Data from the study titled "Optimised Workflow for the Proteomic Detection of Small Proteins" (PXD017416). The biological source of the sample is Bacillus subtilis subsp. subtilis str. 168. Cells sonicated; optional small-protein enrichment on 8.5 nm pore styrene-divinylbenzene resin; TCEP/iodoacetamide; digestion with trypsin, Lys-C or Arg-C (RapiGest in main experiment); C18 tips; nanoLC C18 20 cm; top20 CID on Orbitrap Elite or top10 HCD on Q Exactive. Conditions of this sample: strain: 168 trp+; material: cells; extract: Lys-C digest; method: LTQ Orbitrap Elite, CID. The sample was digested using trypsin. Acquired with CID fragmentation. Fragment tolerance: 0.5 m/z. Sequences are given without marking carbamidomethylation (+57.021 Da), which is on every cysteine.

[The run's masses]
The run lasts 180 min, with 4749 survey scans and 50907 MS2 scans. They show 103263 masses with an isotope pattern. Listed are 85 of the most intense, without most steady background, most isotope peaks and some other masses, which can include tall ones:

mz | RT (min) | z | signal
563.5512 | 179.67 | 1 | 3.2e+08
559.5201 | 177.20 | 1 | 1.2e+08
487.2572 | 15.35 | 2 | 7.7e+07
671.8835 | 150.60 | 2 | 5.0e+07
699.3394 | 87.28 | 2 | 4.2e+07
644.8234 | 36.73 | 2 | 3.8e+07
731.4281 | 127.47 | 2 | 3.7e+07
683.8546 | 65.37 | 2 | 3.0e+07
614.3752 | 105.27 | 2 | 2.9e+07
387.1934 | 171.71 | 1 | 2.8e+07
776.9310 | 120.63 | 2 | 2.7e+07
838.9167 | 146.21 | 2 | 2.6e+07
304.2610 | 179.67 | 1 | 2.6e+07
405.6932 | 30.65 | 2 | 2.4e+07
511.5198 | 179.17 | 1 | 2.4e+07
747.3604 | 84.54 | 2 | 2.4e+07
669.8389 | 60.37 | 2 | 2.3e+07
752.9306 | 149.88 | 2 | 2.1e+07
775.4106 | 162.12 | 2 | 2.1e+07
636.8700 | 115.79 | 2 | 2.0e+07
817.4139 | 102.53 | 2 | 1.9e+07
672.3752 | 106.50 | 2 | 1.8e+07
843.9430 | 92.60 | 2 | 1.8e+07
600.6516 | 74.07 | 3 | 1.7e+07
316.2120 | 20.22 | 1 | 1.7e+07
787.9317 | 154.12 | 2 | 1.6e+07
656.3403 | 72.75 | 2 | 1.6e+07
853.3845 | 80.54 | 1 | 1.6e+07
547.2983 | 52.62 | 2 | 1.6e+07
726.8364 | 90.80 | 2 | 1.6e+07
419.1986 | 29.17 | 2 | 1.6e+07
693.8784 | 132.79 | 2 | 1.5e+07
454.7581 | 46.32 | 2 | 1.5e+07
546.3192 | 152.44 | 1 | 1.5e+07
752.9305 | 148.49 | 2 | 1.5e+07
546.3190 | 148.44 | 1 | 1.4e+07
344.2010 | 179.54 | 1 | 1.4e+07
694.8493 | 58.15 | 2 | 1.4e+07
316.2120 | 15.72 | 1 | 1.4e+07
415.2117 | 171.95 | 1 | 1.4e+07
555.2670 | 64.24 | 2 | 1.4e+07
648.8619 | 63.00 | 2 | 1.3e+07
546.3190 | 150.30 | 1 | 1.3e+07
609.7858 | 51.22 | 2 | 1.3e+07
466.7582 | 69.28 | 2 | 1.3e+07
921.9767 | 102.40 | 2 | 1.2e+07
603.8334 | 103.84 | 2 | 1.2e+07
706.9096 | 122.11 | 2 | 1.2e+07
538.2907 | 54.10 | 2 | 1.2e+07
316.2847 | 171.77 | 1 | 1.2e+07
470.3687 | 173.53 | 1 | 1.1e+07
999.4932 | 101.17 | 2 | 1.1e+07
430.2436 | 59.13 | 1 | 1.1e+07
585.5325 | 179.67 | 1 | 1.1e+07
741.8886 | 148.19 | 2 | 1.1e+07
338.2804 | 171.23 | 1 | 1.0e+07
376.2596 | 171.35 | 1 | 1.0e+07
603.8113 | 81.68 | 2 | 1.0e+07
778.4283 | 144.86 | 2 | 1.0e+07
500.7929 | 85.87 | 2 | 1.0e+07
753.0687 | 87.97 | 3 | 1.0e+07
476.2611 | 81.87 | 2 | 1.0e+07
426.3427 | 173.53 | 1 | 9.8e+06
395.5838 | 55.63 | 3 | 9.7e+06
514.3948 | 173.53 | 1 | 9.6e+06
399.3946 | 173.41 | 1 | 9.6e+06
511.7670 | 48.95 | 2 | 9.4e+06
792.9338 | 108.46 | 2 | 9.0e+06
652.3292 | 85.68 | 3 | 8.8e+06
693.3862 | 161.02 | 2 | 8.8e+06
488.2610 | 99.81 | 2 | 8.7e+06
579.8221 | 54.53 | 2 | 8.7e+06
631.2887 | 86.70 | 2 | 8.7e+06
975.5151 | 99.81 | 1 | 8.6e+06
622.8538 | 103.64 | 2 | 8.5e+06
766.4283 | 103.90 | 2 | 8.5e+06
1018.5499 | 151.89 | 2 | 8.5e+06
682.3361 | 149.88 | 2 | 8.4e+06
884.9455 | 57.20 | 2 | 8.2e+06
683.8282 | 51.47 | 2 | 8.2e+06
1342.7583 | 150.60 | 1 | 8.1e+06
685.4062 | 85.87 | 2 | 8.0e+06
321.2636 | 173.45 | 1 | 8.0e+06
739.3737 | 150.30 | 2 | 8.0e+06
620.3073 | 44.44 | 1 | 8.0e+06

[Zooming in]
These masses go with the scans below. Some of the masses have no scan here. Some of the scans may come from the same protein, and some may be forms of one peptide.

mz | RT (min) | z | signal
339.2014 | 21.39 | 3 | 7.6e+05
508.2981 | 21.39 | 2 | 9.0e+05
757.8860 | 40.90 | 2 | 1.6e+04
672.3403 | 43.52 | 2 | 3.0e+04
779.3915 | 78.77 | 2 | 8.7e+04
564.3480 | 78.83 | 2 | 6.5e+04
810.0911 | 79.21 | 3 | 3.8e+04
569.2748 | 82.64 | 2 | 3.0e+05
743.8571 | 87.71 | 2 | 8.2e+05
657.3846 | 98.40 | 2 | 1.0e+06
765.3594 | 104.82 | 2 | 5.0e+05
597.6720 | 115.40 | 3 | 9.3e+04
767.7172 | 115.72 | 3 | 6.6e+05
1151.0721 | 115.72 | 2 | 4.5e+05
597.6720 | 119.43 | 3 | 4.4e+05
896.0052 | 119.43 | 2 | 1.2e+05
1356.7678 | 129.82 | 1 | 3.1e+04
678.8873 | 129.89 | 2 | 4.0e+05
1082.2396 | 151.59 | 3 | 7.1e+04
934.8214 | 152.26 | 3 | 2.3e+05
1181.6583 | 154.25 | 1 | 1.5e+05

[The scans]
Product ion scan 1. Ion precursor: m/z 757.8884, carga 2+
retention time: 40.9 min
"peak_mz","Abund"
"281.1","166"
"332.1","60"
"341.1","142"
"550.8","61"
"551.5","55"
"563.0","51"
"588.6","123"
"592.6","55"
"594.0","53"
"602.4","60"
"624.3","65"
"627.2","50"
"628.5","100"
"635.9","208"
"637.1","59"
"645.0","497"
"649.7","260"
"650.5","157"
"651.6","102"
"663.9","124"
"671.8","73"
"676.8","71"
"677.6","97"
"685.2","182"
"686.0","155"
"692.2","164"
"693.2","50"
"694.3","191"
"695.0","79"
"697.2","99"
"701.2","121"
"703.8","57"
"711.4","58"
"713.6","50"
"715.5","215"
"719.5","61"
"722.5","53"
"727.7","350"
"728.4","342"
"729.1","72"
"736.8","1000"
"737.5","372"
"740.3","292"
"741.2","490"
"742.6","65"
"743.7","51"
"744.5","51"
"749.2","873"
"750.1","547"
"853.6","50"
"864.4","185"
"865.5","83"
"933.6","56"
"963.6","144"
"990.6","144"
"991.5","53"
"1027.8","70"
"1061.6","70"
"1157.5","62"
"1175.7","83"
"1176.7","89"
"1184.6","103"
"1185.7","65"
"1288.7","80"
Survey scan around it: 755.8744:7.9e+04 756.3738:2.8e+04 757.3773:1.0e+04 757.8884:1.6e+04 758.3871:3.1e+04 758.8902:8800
Candidate peptides:
* LITSHVSDEVSAEK	high, 99%
Protein: Farnesyl diphosphate synthase (ispA, P54383)
Peak annotations:
749.2: precursor-H2O++
645.0: y12++
635.9: y12-H2O++
864.4: y8
963.6: y9
701.2: y13++
865.5: y8 iso1
1288.7: y12
550.8: y10++
853.6: b8

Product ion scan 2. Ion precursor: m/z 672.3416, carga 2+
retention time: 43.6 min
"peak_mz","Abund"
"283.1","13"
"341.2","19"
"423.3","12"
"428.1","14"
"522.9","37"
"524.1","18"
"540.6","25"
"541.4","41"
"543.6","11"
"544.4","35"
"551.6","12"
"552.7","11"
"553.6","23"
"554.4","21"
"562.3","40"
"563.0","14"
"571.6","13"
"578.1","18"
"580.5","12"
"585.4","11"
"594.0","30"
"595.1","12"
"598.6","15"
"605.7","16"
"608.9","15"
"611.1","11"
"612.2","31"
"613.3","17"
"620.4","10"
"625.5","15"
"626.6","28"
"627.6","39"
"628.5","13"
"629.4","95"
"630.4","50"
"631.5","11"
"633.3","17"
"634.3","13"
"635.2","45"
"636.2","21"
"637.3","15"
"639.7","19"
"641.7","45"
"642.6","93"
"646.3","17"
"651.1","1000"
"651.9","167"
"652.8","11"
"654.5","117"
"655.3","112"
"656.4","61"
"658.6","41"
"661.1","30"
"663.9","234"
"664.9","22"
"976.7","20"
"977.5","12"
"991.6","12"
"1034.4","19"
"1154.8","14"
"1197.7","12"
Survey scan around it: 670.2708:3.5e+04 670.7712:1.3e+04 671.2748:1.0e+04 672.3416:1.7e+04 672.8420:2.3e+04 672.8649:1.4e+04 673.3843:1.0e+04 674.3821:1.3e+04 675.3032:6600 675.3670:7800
Candidate peptides:
* GYFGSK[+43.0058]HTLYK	very low, 25%
Protein: Large ribosomal subunit protein bL20 (rplT, P55873), if the peptide is right
Peak annotations:
562.3: y9++

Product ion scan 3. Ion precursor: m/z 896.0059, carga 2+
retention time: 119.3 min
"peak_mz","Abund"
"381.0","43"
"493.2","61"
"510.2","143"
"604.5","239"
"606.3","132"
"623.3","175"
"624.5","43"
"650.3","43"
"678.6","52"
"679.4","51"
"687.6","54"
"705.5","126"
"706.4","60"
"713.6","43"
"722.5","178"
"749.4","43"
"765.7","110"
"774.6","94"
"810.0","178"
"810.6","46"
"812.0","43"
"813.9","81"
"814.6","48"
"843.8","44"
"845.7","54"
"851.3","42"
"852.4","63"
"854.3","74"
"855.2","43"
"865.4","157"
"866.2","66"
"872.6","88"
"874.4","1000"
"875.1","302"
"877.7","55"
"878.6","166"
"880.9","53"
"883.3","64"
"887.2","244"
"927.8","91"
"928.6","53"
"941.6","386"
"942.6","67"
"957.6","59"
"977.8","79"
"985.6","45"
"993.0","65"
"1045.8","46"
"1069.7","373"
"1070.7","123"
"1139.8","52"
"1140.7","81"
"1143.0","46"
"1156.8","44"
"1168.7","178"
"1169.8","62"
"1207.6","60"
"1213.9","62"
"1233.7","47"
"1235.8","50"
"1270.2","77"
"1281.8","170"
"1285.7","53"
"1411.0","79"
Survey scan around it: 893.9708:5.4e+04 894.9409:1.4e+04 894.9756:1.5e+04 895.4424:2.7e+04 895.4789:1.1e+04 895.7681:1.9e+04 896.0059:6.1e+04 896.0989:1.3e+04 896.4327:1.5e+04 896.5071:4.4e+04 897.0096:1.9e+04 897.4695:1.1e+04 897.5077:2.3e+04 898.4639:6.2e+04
Candidate peptides:
* [+43.0058]-EAHELVKPILEAISAK	fairly high, 90%
Protein: 6-phosphogluconate dehydrogenase, NADP(+)-dependent, decarboxylating (gndA, P80859)
Peak annotations:
941.6: y9
1069.7: y10
887.2: precursor-H2O++
1168.7: y11
722.5: b6
810.0: y15++
623.3: b5
1281.8: y12
510.2: b4
606.3: b5-NH3
1070.7: y10 iso1
765.7: y14-H2O++
774.6: y14++
1411.0: y13
942.6: y9 iso1
1169.8: y11 iso1
1285.7: b11-NH3
1156.8: b10-NH3
624.5: b5 iso1

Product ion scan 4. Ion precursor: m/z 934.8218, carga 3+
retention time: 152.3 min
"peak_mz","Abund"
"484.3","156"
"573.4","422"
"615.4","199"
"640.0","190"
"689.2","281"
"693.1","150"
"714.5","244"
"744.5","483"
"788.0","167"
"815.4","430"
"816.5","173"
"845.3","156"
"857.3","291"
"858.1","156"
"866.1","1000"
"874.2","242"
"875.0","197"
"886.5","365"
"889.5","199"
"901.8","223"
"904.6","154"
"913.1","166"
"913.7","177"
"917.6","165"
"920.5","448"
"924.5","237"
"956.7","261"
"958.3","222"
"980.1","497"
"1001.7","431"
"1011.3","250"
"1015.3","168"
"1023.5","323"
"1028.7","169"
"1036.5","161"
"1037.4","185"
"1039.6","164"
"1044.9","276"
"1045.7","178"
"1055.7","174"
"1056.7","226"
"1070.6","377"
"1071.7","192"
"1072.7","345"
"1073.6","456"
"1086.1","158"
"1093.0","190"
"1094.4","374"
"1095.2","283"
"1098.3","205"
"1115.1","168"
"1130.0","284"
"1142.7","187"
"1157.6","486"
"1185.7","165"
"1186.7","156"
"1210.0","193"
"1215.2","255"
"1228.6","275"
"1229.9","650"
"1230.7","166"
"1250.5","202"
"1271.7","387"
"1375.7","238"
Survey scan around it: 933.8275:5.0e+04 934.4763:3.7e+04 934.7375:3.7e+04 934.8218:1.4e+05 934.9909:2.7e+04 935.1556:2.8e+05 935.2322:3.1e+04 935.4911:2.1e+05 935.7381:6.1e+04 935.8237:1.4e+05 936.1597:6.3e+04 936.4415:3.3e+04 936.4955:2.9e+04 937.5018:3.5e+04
Candidate peptides:
* MLADLAVNDLTAFNQLADAAK[+43.0058]AQLNK	fairly high, 90%
Protein: Large ribosomal subunit protein bL20 (rplT, P55873)
Peak annotations:
866.1: b16++
1157.6: b11
744.5: y6
1001.7: y9
815.4: y7
573.4: y5
1271.7: b24++
1094.4: y20++
886.5: y8
1072.7: y10
1130.0: y21++
1044.9: y19++
1228.6: b12
1215.2: b23++
714.5: b7 or y13++
874.2: y16++
1375.7: b13
1056.7: b10
901.8: b17++
615.4: b6
816.5: y7 iso1
788.0: y14++
1185.7: y11
1039.6: b10-NH3
484.3: y4-H2O

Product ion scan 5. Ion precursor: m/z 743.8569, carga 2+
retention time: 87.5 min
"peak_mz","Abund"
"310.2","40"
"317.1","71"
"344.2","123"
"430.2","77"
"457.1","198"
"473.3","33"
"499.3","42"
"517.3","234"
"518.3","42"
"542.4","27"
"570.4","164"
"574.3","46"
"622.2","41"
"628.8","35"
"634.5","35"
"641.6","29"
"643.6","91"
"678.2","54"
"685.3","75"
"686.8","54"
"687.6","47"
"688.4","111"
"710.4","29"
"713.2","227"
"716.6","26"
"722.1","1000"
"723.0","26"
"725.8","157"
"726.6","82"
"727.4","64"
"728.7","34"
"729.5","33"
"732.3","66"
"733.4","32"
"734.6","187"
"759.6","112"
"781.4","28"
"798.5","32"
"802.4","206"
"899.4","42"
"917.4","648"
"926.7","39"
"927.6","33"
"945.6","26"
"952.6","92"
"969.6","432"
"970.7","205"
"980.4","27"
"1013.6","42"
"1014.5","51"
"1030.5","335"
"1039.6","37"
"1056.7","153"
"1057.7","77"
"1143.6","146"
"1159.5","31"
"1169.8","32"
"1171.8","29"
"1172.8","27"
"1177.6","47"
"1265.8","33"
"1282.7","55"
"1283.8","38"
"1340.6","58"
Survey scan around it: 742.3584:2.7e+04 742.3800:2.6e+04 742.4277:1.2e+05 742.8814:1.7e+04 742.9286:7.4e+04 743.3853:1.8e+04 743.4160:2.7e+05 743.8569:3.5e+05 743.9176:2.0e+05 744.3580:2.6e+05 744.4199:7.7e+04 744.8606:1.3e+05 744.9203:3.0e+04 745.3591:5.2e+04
Candidate peptides:
* DDILIDGGNTYYK	high, 99%
Protein: 6-phosphogluconate dehydrogenase, NADP(+)-dependent, decarboxylating (gndA, P80859)
Peak annotations:
917.4: y8
1030.5: y9
802.4: y7
457.1: b4
734.6: precursor-H2O++
570.4: b5
1143.6: y10
344.2: b3
688.4: y5
685.3: b6
1340.6: b12
1014.5: b10
1177.6: b11
574.3: y4
899.4: y8-H2O
310.2: y2
473.3: y3
1159.5: b11-H2O
781.4: b8-H2O
542.4: a5

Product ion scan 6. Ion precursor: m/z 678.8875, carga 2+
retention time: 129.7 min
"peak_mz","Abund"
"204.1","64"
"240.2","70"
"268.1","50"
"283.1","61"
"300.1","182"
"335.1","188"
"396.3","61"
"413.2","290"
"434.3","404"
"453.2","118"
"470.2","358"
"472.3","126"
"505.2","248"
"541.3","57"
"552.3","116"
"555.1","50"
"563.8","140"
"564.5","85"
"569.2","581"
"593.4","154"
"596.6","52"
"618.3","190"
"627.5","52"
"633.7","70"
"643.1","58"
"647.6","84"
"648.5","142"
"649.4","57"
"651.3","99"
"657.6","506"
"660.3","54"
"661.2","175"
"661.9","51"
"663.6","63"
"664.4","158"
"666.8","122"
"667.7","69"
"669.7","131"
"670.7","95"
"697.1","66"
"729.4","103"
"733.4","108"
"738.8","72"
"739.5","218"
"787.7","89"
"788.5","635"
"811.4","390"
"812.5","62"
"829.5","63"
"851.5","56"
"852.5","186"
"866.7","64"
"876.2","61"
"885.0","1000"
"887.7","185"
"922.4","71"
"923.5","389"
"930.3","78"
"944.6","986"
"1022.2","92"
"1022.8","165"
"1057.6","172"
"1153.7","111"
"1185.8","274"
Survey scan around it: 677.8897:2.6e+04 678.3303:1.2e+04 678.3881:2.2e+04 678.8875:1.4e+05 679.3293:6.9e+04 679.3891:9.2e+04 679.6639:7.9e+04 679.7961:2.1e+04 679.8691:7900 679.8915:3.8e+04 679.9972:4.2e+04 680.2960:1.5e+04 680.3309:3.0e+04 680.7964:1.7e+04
Candidate peptides:
* [+43.0058]-QQIGVIGLAVMGK	fairly high, 90%
Protein: 6-phosphogluconate dehydrogenase, NADP(+)-dependent, decarboxylating (gndA, P80859)
Peak annotations:
944.6: y10
788.5: y8
569.2: b5
434.3: y4
923.5: b9
470.2: b4
413.2: b3
1185.8: y12
505.2: y5
739.5: b7
618.3: y6
335.1: y3
852.5: b8
887.7: y9
300.1: b2
1057.6: y11
664.4: b6-H2O
593.4: y12++
669.7: precursor-H2O++
453.2: b4-NH3
552.3: b5-NH3
1153.7: b11
204.1: y2
283.1: b2-NH3
396.3: b3-NH3
541.3: a5

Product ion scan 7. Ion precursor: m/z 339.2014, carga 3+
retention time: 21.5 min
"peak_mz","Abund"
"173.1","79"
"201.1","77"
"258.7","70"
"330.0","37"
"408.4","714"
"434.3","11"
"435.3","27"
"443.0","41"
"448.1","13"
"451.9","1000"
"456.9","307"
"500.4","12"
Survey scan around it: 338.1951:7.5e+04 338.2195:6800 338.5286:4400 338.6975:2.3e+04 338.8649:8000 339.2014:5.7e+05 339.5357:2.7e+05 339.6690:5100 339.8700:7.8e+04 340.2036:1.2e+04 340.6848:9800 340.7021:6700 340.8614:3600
Candidate peptides:
* LSGIEVNRK	high, 99%
Protein: Large ribosomal subunit protein bL20 (rplT, P55873)
Peak annotations:
451.9: y8++
408.4: y7++
201.1: b2
258.7: y4++
435.3: b8++
500.4: b5

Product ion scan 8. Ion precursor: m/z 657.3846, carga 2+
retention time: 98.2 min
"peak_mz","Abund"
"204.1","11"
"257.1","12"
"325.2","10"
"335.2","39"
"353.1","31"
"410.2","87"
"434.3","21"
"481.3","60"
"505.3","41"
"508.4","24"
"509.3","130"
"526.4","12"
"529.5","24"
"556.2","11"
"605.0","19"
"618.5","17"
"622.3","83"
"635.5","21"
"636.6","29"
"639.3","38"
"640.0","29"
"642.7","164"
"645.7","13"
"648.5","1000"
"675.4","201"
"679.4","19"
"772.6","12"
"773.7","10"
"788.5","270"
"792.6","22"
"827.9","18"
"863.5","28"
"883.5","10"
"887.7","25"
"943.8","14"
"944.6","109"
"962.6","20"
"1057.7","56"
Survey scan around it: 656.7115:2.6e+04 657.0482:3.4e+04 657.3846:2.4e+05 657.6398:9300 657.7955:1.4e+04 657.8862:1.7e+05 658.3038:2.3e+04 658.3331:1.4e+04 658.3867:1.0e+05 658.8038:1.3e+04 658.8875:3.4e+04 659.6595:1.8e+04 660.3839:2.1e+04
Relative to scan 6, the neutral mass is about 43.01 Da lighter. Shared peaks include that scan's y2, y3, y4, y5, y8, y9, y10 and y11. Shifted by that mass: scan 6's b5 to 526.4.
Candidate peptides:
* QQIGVIGLAVMGK	high, 99%
Protein: 6-phosphogluconate dehydrogenase, NADP(+)-dependent, decarboxylating (gndA, P80859)
Peak annotations:
648.5: precursor-H2O++
788.5: y8
675.4: y7
509.3: b5-NH3
944.6: y10
410.2: b4-NH3
622.3: b6-NH3
1057.7: y11
505.3: y5
335.2: y3
353.1: b3-NH3
863.5: b9-NH3
887.7: y9
529.5: y11++
508.4: b5-H2O
792.6: b8-NH3
434.3: y4
962.6: b10-NH3
526.4: b5
204.1: y2

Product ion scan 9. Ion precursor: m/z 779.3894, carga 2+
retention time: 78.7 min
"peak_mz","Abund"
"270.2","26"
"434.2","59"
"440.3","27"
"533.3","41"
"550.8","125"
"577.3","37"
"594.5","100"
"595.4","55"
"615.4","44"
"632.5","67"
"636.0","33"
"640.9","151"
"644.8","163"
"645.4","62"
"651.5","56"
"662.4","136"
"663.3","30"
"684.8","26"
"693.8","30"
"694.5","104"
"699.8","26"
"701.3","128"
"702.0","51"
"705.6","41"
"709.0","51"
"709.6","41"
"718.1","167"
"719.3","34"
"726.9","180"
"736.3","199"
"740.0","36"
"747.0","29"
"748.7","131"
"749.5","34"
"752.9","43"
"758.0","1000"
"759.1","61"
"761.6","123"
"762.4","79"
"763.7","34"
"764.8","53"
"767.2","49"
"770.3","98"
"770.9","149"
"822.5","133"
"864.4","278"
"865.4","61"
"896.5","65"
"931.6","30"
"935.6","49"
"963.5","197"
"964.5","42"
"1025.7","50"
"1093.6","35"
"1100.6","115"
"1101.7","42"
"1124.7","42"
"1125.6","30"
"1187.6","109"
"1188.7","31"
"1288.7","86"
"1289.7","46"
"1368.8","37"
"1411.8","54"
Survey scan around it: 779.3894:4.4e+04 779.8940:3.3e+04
Compared with scan 1, the neutral mass is about 43.00 Da heavier. Shared peaks include that scan's y8, y9, y10++, y12, y12++ and y13++. Shifted by that mass: scan 1's b8 to 896.5.
Candidate peptides:
* [+43.0058]-LITSHVSDEVSAEK	fairly high, 85%
Protein: Farnesyl diphosphate synthase (ispA, P54383)
Peak annotations:
864.4: y8
963.5: y9
644.8: y12++
662.4: y6
701.3: y13++
550.8: y10++
1100.6: y10
1187.6: y11
694.5: b6
594.5: y11++
770.3: precursor-H2O++
1288.7: y12
896.5: b8
865.4: y8 iso1
434.2: y4
595.4: b5
1411.8: b13
1025.7: b9
1289.7: y12 iso1
964.5: y9 iso1
1124.7: b10
1101.7: y10 iso1
533.3: y5
577.3: b5-H2O
1188.7: y11 iso1
1125.6: b10 iso1
663.3: y6 iso1
440.3: b4-H2O
270.2: b2

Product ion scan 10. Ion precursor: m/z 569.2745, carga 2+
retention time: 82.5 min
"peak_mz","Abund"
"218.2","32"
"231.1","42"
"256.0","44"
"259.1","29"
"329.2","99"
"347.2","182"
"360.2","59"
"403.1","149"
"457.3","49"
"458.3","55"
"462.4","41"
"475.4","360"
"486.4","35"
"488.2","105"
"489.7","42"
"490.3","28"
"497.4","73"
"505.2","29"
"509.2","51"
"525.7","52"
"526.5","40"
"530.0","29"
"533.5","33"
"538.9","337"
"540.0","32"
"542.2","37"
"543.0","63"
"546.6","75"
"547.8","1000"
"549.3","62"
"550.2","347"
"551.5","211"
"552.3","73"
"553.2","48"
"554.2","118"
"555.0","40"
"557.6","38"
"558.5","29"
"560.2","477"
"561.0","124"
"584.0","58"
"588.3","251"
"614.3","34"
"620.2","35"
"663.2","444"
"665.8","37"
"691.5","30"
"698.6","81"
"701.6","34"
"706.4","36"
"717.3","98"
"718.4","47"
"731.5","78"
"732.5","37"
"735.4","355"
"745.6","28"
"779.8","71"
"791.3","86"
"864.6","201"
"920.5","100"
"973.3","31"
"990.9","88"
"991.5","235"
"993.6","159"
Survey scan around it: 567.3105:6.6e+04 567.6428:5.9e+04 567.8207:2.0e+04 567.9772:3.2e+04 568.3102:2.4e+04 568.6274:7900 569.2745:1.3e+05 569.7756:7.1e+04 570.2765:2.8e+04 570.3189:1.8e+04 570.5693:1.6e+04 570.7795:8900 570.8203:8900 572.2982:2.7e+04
Candidate peptides:
* [+43.0058]-TEEFLQEAK	fairly high, 90%
Protein: 6-phosphogluconate dehydrogenase, NADP(+)-dependent, decarboxylating (gndA, P80859)
Peak annotations:
560.2: precursor-H2O++
663.2: b5
475.4: y4
735.4: y6
550.2: b4
588.3: y5
991.5: b8
864.6: y7
347.2: y3
993.6: y8
403.1: b3
488.2: y8-H2O++
920.5: b7
329.2: y3-H2O
717.3: y6-H2O
791.3: b6
458.3: y4-NH3
457.3: y4-H2O
256.0: b2-H2O
218.2: y2

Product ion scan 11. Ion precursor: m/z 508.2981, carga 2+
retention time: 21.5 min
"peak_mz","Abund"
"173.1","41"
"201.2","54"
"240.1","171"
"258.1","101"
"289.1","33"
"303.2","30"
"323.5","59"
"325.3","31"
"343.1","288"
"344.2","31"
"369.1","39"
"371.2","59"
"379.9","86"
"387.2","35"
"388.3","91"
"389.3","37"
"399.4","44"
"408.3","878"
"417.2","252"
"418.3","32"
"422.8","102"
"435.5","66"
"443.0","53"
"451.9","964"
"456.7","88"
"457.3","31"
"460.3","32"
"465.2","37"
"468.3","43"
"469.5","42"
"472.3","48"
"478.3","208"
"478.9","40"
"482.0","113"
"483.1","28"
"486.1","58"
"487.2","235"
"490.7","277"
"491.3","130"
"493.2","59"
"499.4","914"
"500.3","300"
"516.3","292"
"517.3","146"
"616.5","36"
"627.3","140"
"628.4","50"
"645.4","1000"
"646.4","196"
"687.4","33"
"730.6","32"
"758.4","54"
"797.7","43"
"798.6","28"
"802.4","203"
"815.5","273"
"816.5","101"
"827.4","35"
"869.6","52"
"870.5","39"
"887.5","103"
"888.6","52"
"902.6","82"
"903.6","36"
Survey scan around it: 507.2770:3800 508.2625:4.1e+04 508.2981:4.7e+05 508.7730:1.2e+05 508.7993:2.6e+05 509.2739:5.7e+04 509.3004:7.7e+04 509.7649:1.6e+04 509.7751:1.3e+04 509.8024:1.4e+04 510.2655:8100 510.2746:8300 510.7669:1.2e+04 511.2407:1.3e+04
The same neutral mass as scan 7, at another charge and at about the same time. Recurring here: scan 7's b2, y7++ and y8++.
Candidate peptides:
* LSGIEVNRK	high, 99%
Protein: Large ribosomal subunit protein bL20 (rplT, P55873)
Peak annotations:
645.4: y5
451.9: y8++
499.4: precursor-H2O++
408.3: y7++
516.3: y4
815.5: y7
417.2: y3
646.4: y5 iso1
240.1: b3-H2O
627.3: y5-H2O
258.1: b3
816.5: y7 iso1
379.9: y6++
902.6: y8
371.2: b4
758.4: y6
201.2: b2
869.6: b8
472.3: a5
173.1: a2
903.6: y8 iso1
418.3: y3 iso1
303.2: y2

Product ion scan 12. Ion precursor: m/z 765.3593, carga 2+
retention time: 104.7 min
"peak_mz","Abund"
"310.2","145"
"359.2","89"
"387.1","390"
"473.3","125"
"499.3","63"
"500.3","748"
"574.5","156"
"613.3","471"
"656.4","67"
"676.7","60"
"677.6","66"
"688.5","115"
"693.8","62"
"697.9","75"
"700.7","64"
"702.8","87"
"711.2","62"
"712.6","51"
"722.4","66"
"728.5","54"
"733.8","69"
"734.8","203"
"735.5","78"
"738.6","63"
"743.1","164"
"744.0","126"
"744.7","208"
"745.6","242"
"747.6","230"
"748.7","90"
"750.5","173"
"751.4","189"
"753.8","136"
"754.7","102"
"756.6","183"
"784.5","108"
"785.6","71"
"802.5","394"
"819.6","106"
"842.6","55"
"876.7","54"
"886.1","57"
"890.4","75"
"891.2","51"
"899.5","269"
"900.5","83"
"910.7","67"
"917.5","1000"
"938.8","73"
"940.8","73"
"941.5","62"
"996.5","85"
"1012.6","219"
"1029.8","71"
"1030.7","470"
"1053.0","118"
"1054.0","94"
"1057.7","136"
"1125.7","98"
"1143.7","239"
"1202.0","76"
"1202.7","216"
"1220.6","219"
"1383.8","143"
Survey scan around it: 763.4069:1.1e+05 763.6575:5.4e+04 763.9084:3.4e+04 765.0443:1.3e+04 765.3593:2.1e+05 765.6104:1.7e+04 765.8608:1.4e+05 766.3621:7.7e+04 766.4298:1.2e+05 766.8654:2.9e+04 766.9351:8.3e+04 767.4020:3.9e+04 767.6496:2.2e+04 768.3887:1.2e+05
Relative to scan 5, the neutral mass is about 43.00 Da heavier. The peaks in common include scan 5's y2, y3, y4, y5, y7, y8, y9 and y10. Shifted by that mass: that scan's b3 to 387.1, b4 to 500.3, b5 to 613.3, b10 to 1057.7, b11 to 1220.6.
Candidate peptides:
* [+43.0058]-DDILIDGGNTYYK	fairly high, 90%
Protein: 6-phosphogluconate dehydrogenase, NADP(+)-dependent, decarboxylating (gndA, P80859)
Peak annotations:
917.5: y8
500.3: b4
613.3: b5
1030.7: y9
802.5: y7
387.1: b3
899.5: y8-H2O
745.6: y6
1143.7: y10
1012.6: y9-H2O
1220.6: b11
1202.7: b11-H2O
756.6: precursor-H2O++
574.5: y4
310.2: y2
1383.8: b12
1057.7: b10
473.3: y3
688.5: y5
784.5: y7-H2O
1125.7: y10-H2O
359.2: a3
900.5: y8-H2O iso1
677.6: y12-H2O++
842.6: b8

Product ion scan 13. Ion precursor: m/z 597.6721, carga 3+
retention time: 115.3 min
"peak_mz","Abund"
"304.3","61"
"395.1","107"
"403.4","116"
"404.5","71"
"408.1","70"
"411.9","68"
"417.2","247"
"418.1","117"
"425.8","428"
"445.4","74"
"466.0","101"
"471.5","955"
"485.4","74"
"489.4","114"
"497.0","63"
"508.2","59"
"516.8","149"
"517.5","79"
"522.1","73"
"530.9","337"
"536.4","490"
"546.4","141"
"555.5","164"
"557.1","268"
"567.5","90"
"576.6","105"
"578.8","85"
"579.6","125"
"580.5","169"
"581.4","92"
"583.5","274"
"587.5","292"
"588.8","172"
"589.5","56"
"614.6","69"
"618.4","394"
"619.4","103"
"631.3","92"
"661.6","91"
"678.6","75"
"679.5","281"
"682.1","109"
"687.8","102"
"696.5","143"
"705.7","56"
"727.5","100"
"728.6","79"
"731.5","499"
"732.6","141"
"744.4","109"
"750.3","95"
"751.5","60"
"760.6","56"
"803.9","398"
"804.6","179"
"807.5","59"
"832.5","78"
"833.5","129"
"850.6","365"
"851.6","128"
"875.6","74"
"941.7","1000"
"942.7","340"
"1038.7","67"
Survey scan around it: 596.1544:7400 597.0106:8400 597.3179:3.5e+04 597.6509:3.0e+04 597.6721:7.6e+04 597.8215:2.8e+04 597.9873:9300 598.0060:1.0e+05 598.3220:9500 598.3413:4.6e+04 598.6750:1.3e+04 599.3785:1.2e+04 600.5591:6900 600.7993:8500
Candidate peptides:
* EAHELVK[+43.0058]PILEAISAK	fairly high, 90%
Protein: 6-phosphogluconate dehydrogenase, NADP(+)-dependent, decarboxylating (gndA, P80859)
Peak annotations:
941.7: y9
471.5: y9++
731.5: y7
425.8: b7++
618.4: y6
850.6: b7
942.7: y9 iso1
530.9: b9++
587.5: b10++
679.5: b6
557.1: y10++
580.5: b5
732.6: y7 iso1
833.5: b7-NH3
851.6: b7 iso1
489.4: y5
619.4: y6 iso1
687.8: b12++
727.5: y13++
832.5: b7-H2O
678.6: b12-H2O++

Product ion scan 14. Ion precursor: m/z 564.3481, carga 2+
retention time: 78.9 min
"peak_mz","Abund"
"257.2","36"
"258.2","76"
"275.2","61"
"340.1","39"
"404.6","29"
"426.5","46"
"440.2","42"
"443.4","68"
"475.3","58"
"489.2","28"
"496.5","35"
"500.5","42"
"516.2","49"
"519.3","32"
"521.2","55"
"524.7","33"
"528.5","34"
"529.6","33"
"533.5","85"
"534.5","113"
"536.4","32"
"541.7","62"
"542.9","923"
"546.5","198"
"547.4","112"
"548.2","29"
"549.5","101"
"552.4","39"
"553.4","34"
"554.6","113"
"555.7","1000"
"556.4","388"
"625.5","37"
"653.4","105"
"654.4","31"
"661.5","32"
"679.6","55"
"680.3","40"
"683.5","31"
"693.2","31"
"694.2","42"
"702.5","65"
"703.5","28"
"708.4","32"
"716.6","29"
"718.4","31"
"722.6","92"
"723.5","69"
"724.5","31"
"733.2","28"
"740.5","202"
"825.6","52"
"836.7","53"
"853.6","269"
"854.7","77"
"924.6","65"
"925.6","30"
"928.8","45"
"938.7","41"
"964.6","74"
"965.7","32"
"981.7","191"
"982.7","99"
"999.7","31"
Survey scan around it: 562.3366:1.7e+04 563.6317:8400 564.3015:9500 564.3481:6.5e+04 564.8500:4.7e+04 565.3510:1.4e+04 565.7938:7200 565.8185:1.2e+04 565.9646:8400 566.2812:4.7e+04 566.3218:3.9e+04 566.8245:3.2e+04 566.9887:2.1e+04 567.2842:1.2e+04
Candidate peptides:
* [+43.0058]-RLIGGLSLQK	medium, 80%
Protein: Farnesyl diphosphate synthase (ispA, P54383), if the peptide is right
Peak annotations:
555.7: precursor-H2O++
853.6: b8
740.5: b7
981.7: b9
653.4: b6
982.7: b9 iso1
722.6: b7-H2O
854.7: b8 iso1
258.2: y2-NH3
964.6: b9-NH3
702.5: y7
275.2: y2
475.3: y4
825.6: a8
625.5: a6
257.2: y2-H2O
965.7: b9-NH3 iso1
654.4: b6 iso1
703.5: y7 iso1

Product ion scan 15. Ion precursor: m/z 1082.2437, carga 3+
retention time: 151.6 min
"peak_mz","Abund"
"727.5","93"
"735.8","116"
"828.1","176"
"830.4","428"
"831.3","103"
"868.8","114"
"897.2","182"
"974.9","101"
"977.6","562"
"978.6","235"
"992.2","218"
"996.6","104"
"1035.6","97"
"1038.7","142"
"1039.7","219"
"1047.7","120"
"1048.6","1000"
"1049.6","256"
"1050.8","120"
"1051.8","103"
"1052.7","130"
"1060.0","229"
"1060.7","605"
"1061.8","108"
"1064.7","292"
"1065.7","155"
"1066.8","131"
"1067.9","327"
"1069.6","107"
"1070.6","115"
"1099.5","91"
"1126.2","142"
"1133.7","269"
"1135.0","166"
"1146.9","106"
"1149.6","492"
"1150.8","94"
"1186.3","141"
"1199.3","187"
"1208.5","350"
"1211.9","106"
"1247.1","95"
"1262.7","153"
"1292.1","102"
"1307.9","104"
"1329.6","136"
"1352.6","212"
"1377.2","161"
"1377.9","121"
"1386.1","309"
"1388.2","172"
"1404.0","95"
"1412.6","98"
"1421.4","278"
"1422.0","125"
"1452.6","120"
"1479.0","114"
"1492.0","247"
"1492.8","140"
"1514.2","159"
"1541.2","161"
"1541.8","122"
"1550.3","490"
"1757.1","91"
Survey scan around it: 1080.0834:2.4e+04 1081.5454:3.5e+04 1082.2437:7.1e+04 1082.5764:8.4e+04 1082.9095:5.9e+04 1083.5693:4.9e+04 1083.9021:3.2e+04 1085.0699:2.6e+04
Candidate peptides:
* [+43.0058]-LSGIEVNRKMLADLAVNDLTAFNQLADAAK	very low, 30%
* LSGIEVNRK[+43.0058]MLADLAVNDLTAFNQLADAAK	very low, 25%
Protein: Large ribosomal subunit protein bL20 (rplT, P55873), if the peptide is right
Peak annotations for the first candidate:
1048.6: y10
977.6: y9
1149.6: y11
1550.3: b29++
830.4: y8
1208.5: b22++
1386.1: b25++
1421.4: b26++
1049.6: y10 iso1
1492.0: y14
978.6: y9 iso1
1039.7: b19-H2O++
992.2: b18++
1199.3: b22-H2O++
828.1: b15++
1135.0: b21++
1262.7: y12
1492.8: y14 iso1
1329.6: b24++
1377.9: y13
868.8: b16-H2O++ or y24+++
1479.0: b27++
831.3: y8 iso1
1099.5: b20++

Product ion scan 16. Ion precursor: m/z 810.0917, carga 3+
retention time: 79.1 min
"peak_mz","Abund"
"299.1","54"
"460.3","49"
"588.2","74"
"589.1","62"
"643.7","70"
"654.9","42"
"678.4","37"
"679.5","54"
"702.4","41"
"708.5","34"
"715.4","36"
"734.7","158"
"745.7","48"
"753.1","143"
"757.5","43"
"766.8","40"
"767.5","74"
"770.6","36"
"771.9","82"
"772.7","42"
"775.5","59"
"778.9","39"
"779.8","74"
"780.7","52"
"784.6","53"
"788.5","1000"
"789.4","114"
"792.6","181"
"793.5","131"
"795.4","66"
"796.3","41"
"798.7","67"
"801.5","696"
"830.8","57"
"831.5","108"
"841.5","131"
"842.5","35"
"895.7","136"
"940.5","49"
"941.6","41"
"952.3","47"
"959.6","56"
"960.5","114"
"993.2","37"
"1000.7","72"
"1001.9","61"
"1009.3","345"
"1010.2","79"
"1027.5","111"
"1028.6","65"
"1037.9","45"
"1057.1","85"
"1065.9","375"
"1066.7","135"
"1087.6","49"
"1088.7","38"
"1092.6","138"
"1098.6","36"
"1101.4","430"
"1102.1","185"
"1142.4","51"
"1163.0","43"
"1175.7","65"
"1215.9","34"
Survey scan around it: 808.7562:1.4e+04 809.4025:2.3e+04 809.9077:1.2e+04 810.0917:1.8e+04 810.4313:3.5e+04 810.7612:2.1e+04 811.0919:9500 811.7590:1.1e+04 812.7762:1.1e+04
Candidate peptides:
* NLALNIESRGFSVSVYNRSSSK	high, 99%
Protein: 6-phosphogluconate dehydrogenase, NADP(+)-dependent, decarboxylating (gndA, P80859)
Peak annotations:
1101.4: y20++
1065.9: y19++
1009.3: y18++
734.7: y20+++
895.7: y16++
841.5: y7
1027.5: y9
1028.6: y9 iso1
830.8: y15++
299.1: b3
940.5: y8
678.4: y6
842.5: y7 iso1

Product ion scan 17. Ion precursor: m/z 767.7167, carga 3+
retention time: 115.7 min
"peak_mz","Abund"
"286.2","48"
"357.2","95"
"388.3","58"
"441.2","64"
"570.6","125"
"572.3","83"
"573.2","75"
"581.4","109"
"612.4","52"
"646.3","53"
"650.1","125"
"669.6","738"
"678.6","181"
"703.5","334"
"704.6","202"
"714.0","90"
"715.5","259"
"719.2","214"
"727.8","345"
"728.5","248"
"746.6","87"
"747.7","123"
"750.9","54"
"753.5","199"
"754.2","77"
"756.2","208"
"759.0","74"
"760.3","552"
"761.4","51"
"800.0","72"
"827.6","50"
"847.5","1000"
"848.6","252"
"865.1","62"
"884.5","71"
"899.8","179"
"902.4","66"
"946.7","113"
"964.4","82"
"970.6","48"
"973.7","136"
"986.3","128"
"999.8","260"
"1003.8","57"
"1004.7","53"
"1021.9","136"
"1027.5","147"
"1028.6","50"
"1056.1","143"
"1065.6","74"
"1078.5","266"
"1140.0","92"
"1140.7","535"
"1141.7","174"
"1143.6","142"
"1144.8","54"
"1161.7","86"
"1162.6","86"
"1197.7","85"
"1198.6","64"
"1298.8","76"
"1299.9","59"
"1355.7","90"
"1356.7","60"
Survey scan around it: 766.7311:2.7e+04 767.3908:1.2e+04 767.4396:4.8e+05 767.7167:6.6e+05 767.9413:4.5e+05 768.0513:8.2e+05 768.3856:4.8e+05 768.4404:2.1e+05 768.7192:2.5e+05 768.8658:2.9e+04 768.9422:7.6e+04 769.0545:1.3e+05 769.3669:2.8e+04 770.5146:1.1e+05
Candidate peptides:
* [+43.0058]-ELAESGIHFIGTGVSGGEEGALK	fairly high, 85%
Protein: 6-phosphogluconate dehydrogenase, NADP(+)-dependent, decarboxylating (gndA, P80859)
Peak annotations:
847.5: y9
669.6: b13-H2O++
760.3: y8
1140.7: b10
727.8: b14++
703.5: y7
1078.5: b22++
999.8: y21-H2O++
848.6: y9 iso1
678.6: b13++
899.8: y19-H2O++
1141.7: b10 iso1
1027.5: b9
1056.1: y22-H2O++
1143.6: y13-H2O
1021.9: b21++
986.3: b20++
650.1: b12++
581.4: y13++
357.2: b3
1355.7: b13
1161.7: y13
1197.7: b11
572.3: y13-H2O++
1298.8: b12
800.0: b16++
1198.6: b11 iso1
865.1: y18++
1356.7: b13 iso1
1299.9: b12 iso1
388.3: y4
1144.8: y13-H2O iso1
646.3: y6
612.4: b6-H2O
761.4: y8 iso1
827.6: y17-H2O++
1028.6: b9 iso1
286.2: b2

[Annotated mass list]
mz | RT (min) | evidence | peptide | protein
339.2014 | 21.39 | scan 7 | LSGIEVNRK | rplT
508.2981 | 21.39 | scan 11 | LSGIEVNRK | rplT
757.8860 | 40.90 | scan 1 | LITSHVSDEVSAEK | ispA
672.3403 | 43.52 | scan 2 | GYFGSK[+43.0058]HTLYK (only a guess) | rplT, if the peptide is right
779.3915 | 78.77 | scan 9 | [+43.0058]-LITSHVSDEVSAEK | ispA
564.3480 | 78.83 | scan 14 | [+43.0058]-RLIGGLSLQK (uncertain) | ispA, if the peptide is right
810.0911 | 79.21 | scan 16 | NLALNIESRGFSVSVYNRSSSK | gndA
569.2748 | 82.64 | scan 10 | [+43.0058]-TEEFLQEAK | gndA
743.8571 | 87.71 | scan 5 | DDILIDGGNTYYK | gndA
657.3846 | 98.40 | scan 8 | QQIGVIGLAVMGK | gndA
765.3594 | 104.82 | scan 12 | [+43.0058]-DDILIDGGNTYYK | gndA
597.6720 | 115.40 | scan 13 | EAHELVK[+43.0058]PILEAISAK | gndA
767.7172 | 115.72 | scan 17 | [+43.0058]-ELAESGIHFIGTGVSGGEEGALK | gndA
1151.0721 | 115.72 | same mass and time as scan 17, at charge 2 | [+43.0058]-ELAESGIHFIGTGVSGGEEGALK | gndA
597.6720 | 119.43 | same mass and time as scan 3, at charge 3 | [+43.0058]-EAHELVKPILEAISAK | gndA
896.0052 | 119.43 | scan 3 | [+43.0058]-EAHELVKPILEAISAK | gndA
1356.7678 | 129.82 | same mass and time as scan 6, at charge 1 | [+43.0058]-QQIGVIGLAVMGK | gndA
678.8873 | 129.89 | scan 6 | [+43.0058]-QQIGVIGLAVMGK | gndA
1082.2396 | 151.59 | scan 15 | [+43.0058]-LSGIEVNRKMLADLAVNDLTAFNQLADAAK (only a guess) | rplT, if the peptide is right
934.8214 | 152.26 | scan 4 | MLADLAVNDLTAFNQLADAAK[+43.0058]AQLNK | rplT
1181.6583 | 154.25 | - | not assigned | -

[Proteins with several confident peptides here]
- Scans 3, 5, 6, 8, 10, 12, 13, 16 and 17: 6 peptides of 6-phosphogluconate dehydrogenase, NADP(+)-dependent, decarboxylating (gndA, P80859). These scans cover residues 4-47, 94-106, 114-136 and 147-162 of its 469 residues.
- Scans 4, 7 and 11: 2 peptides of Large ribosomal subunit protein bL20 (rplT, P55873). These scans cover residues 85-119 of its 119 residues. Scans 2 and 15 may belong here too.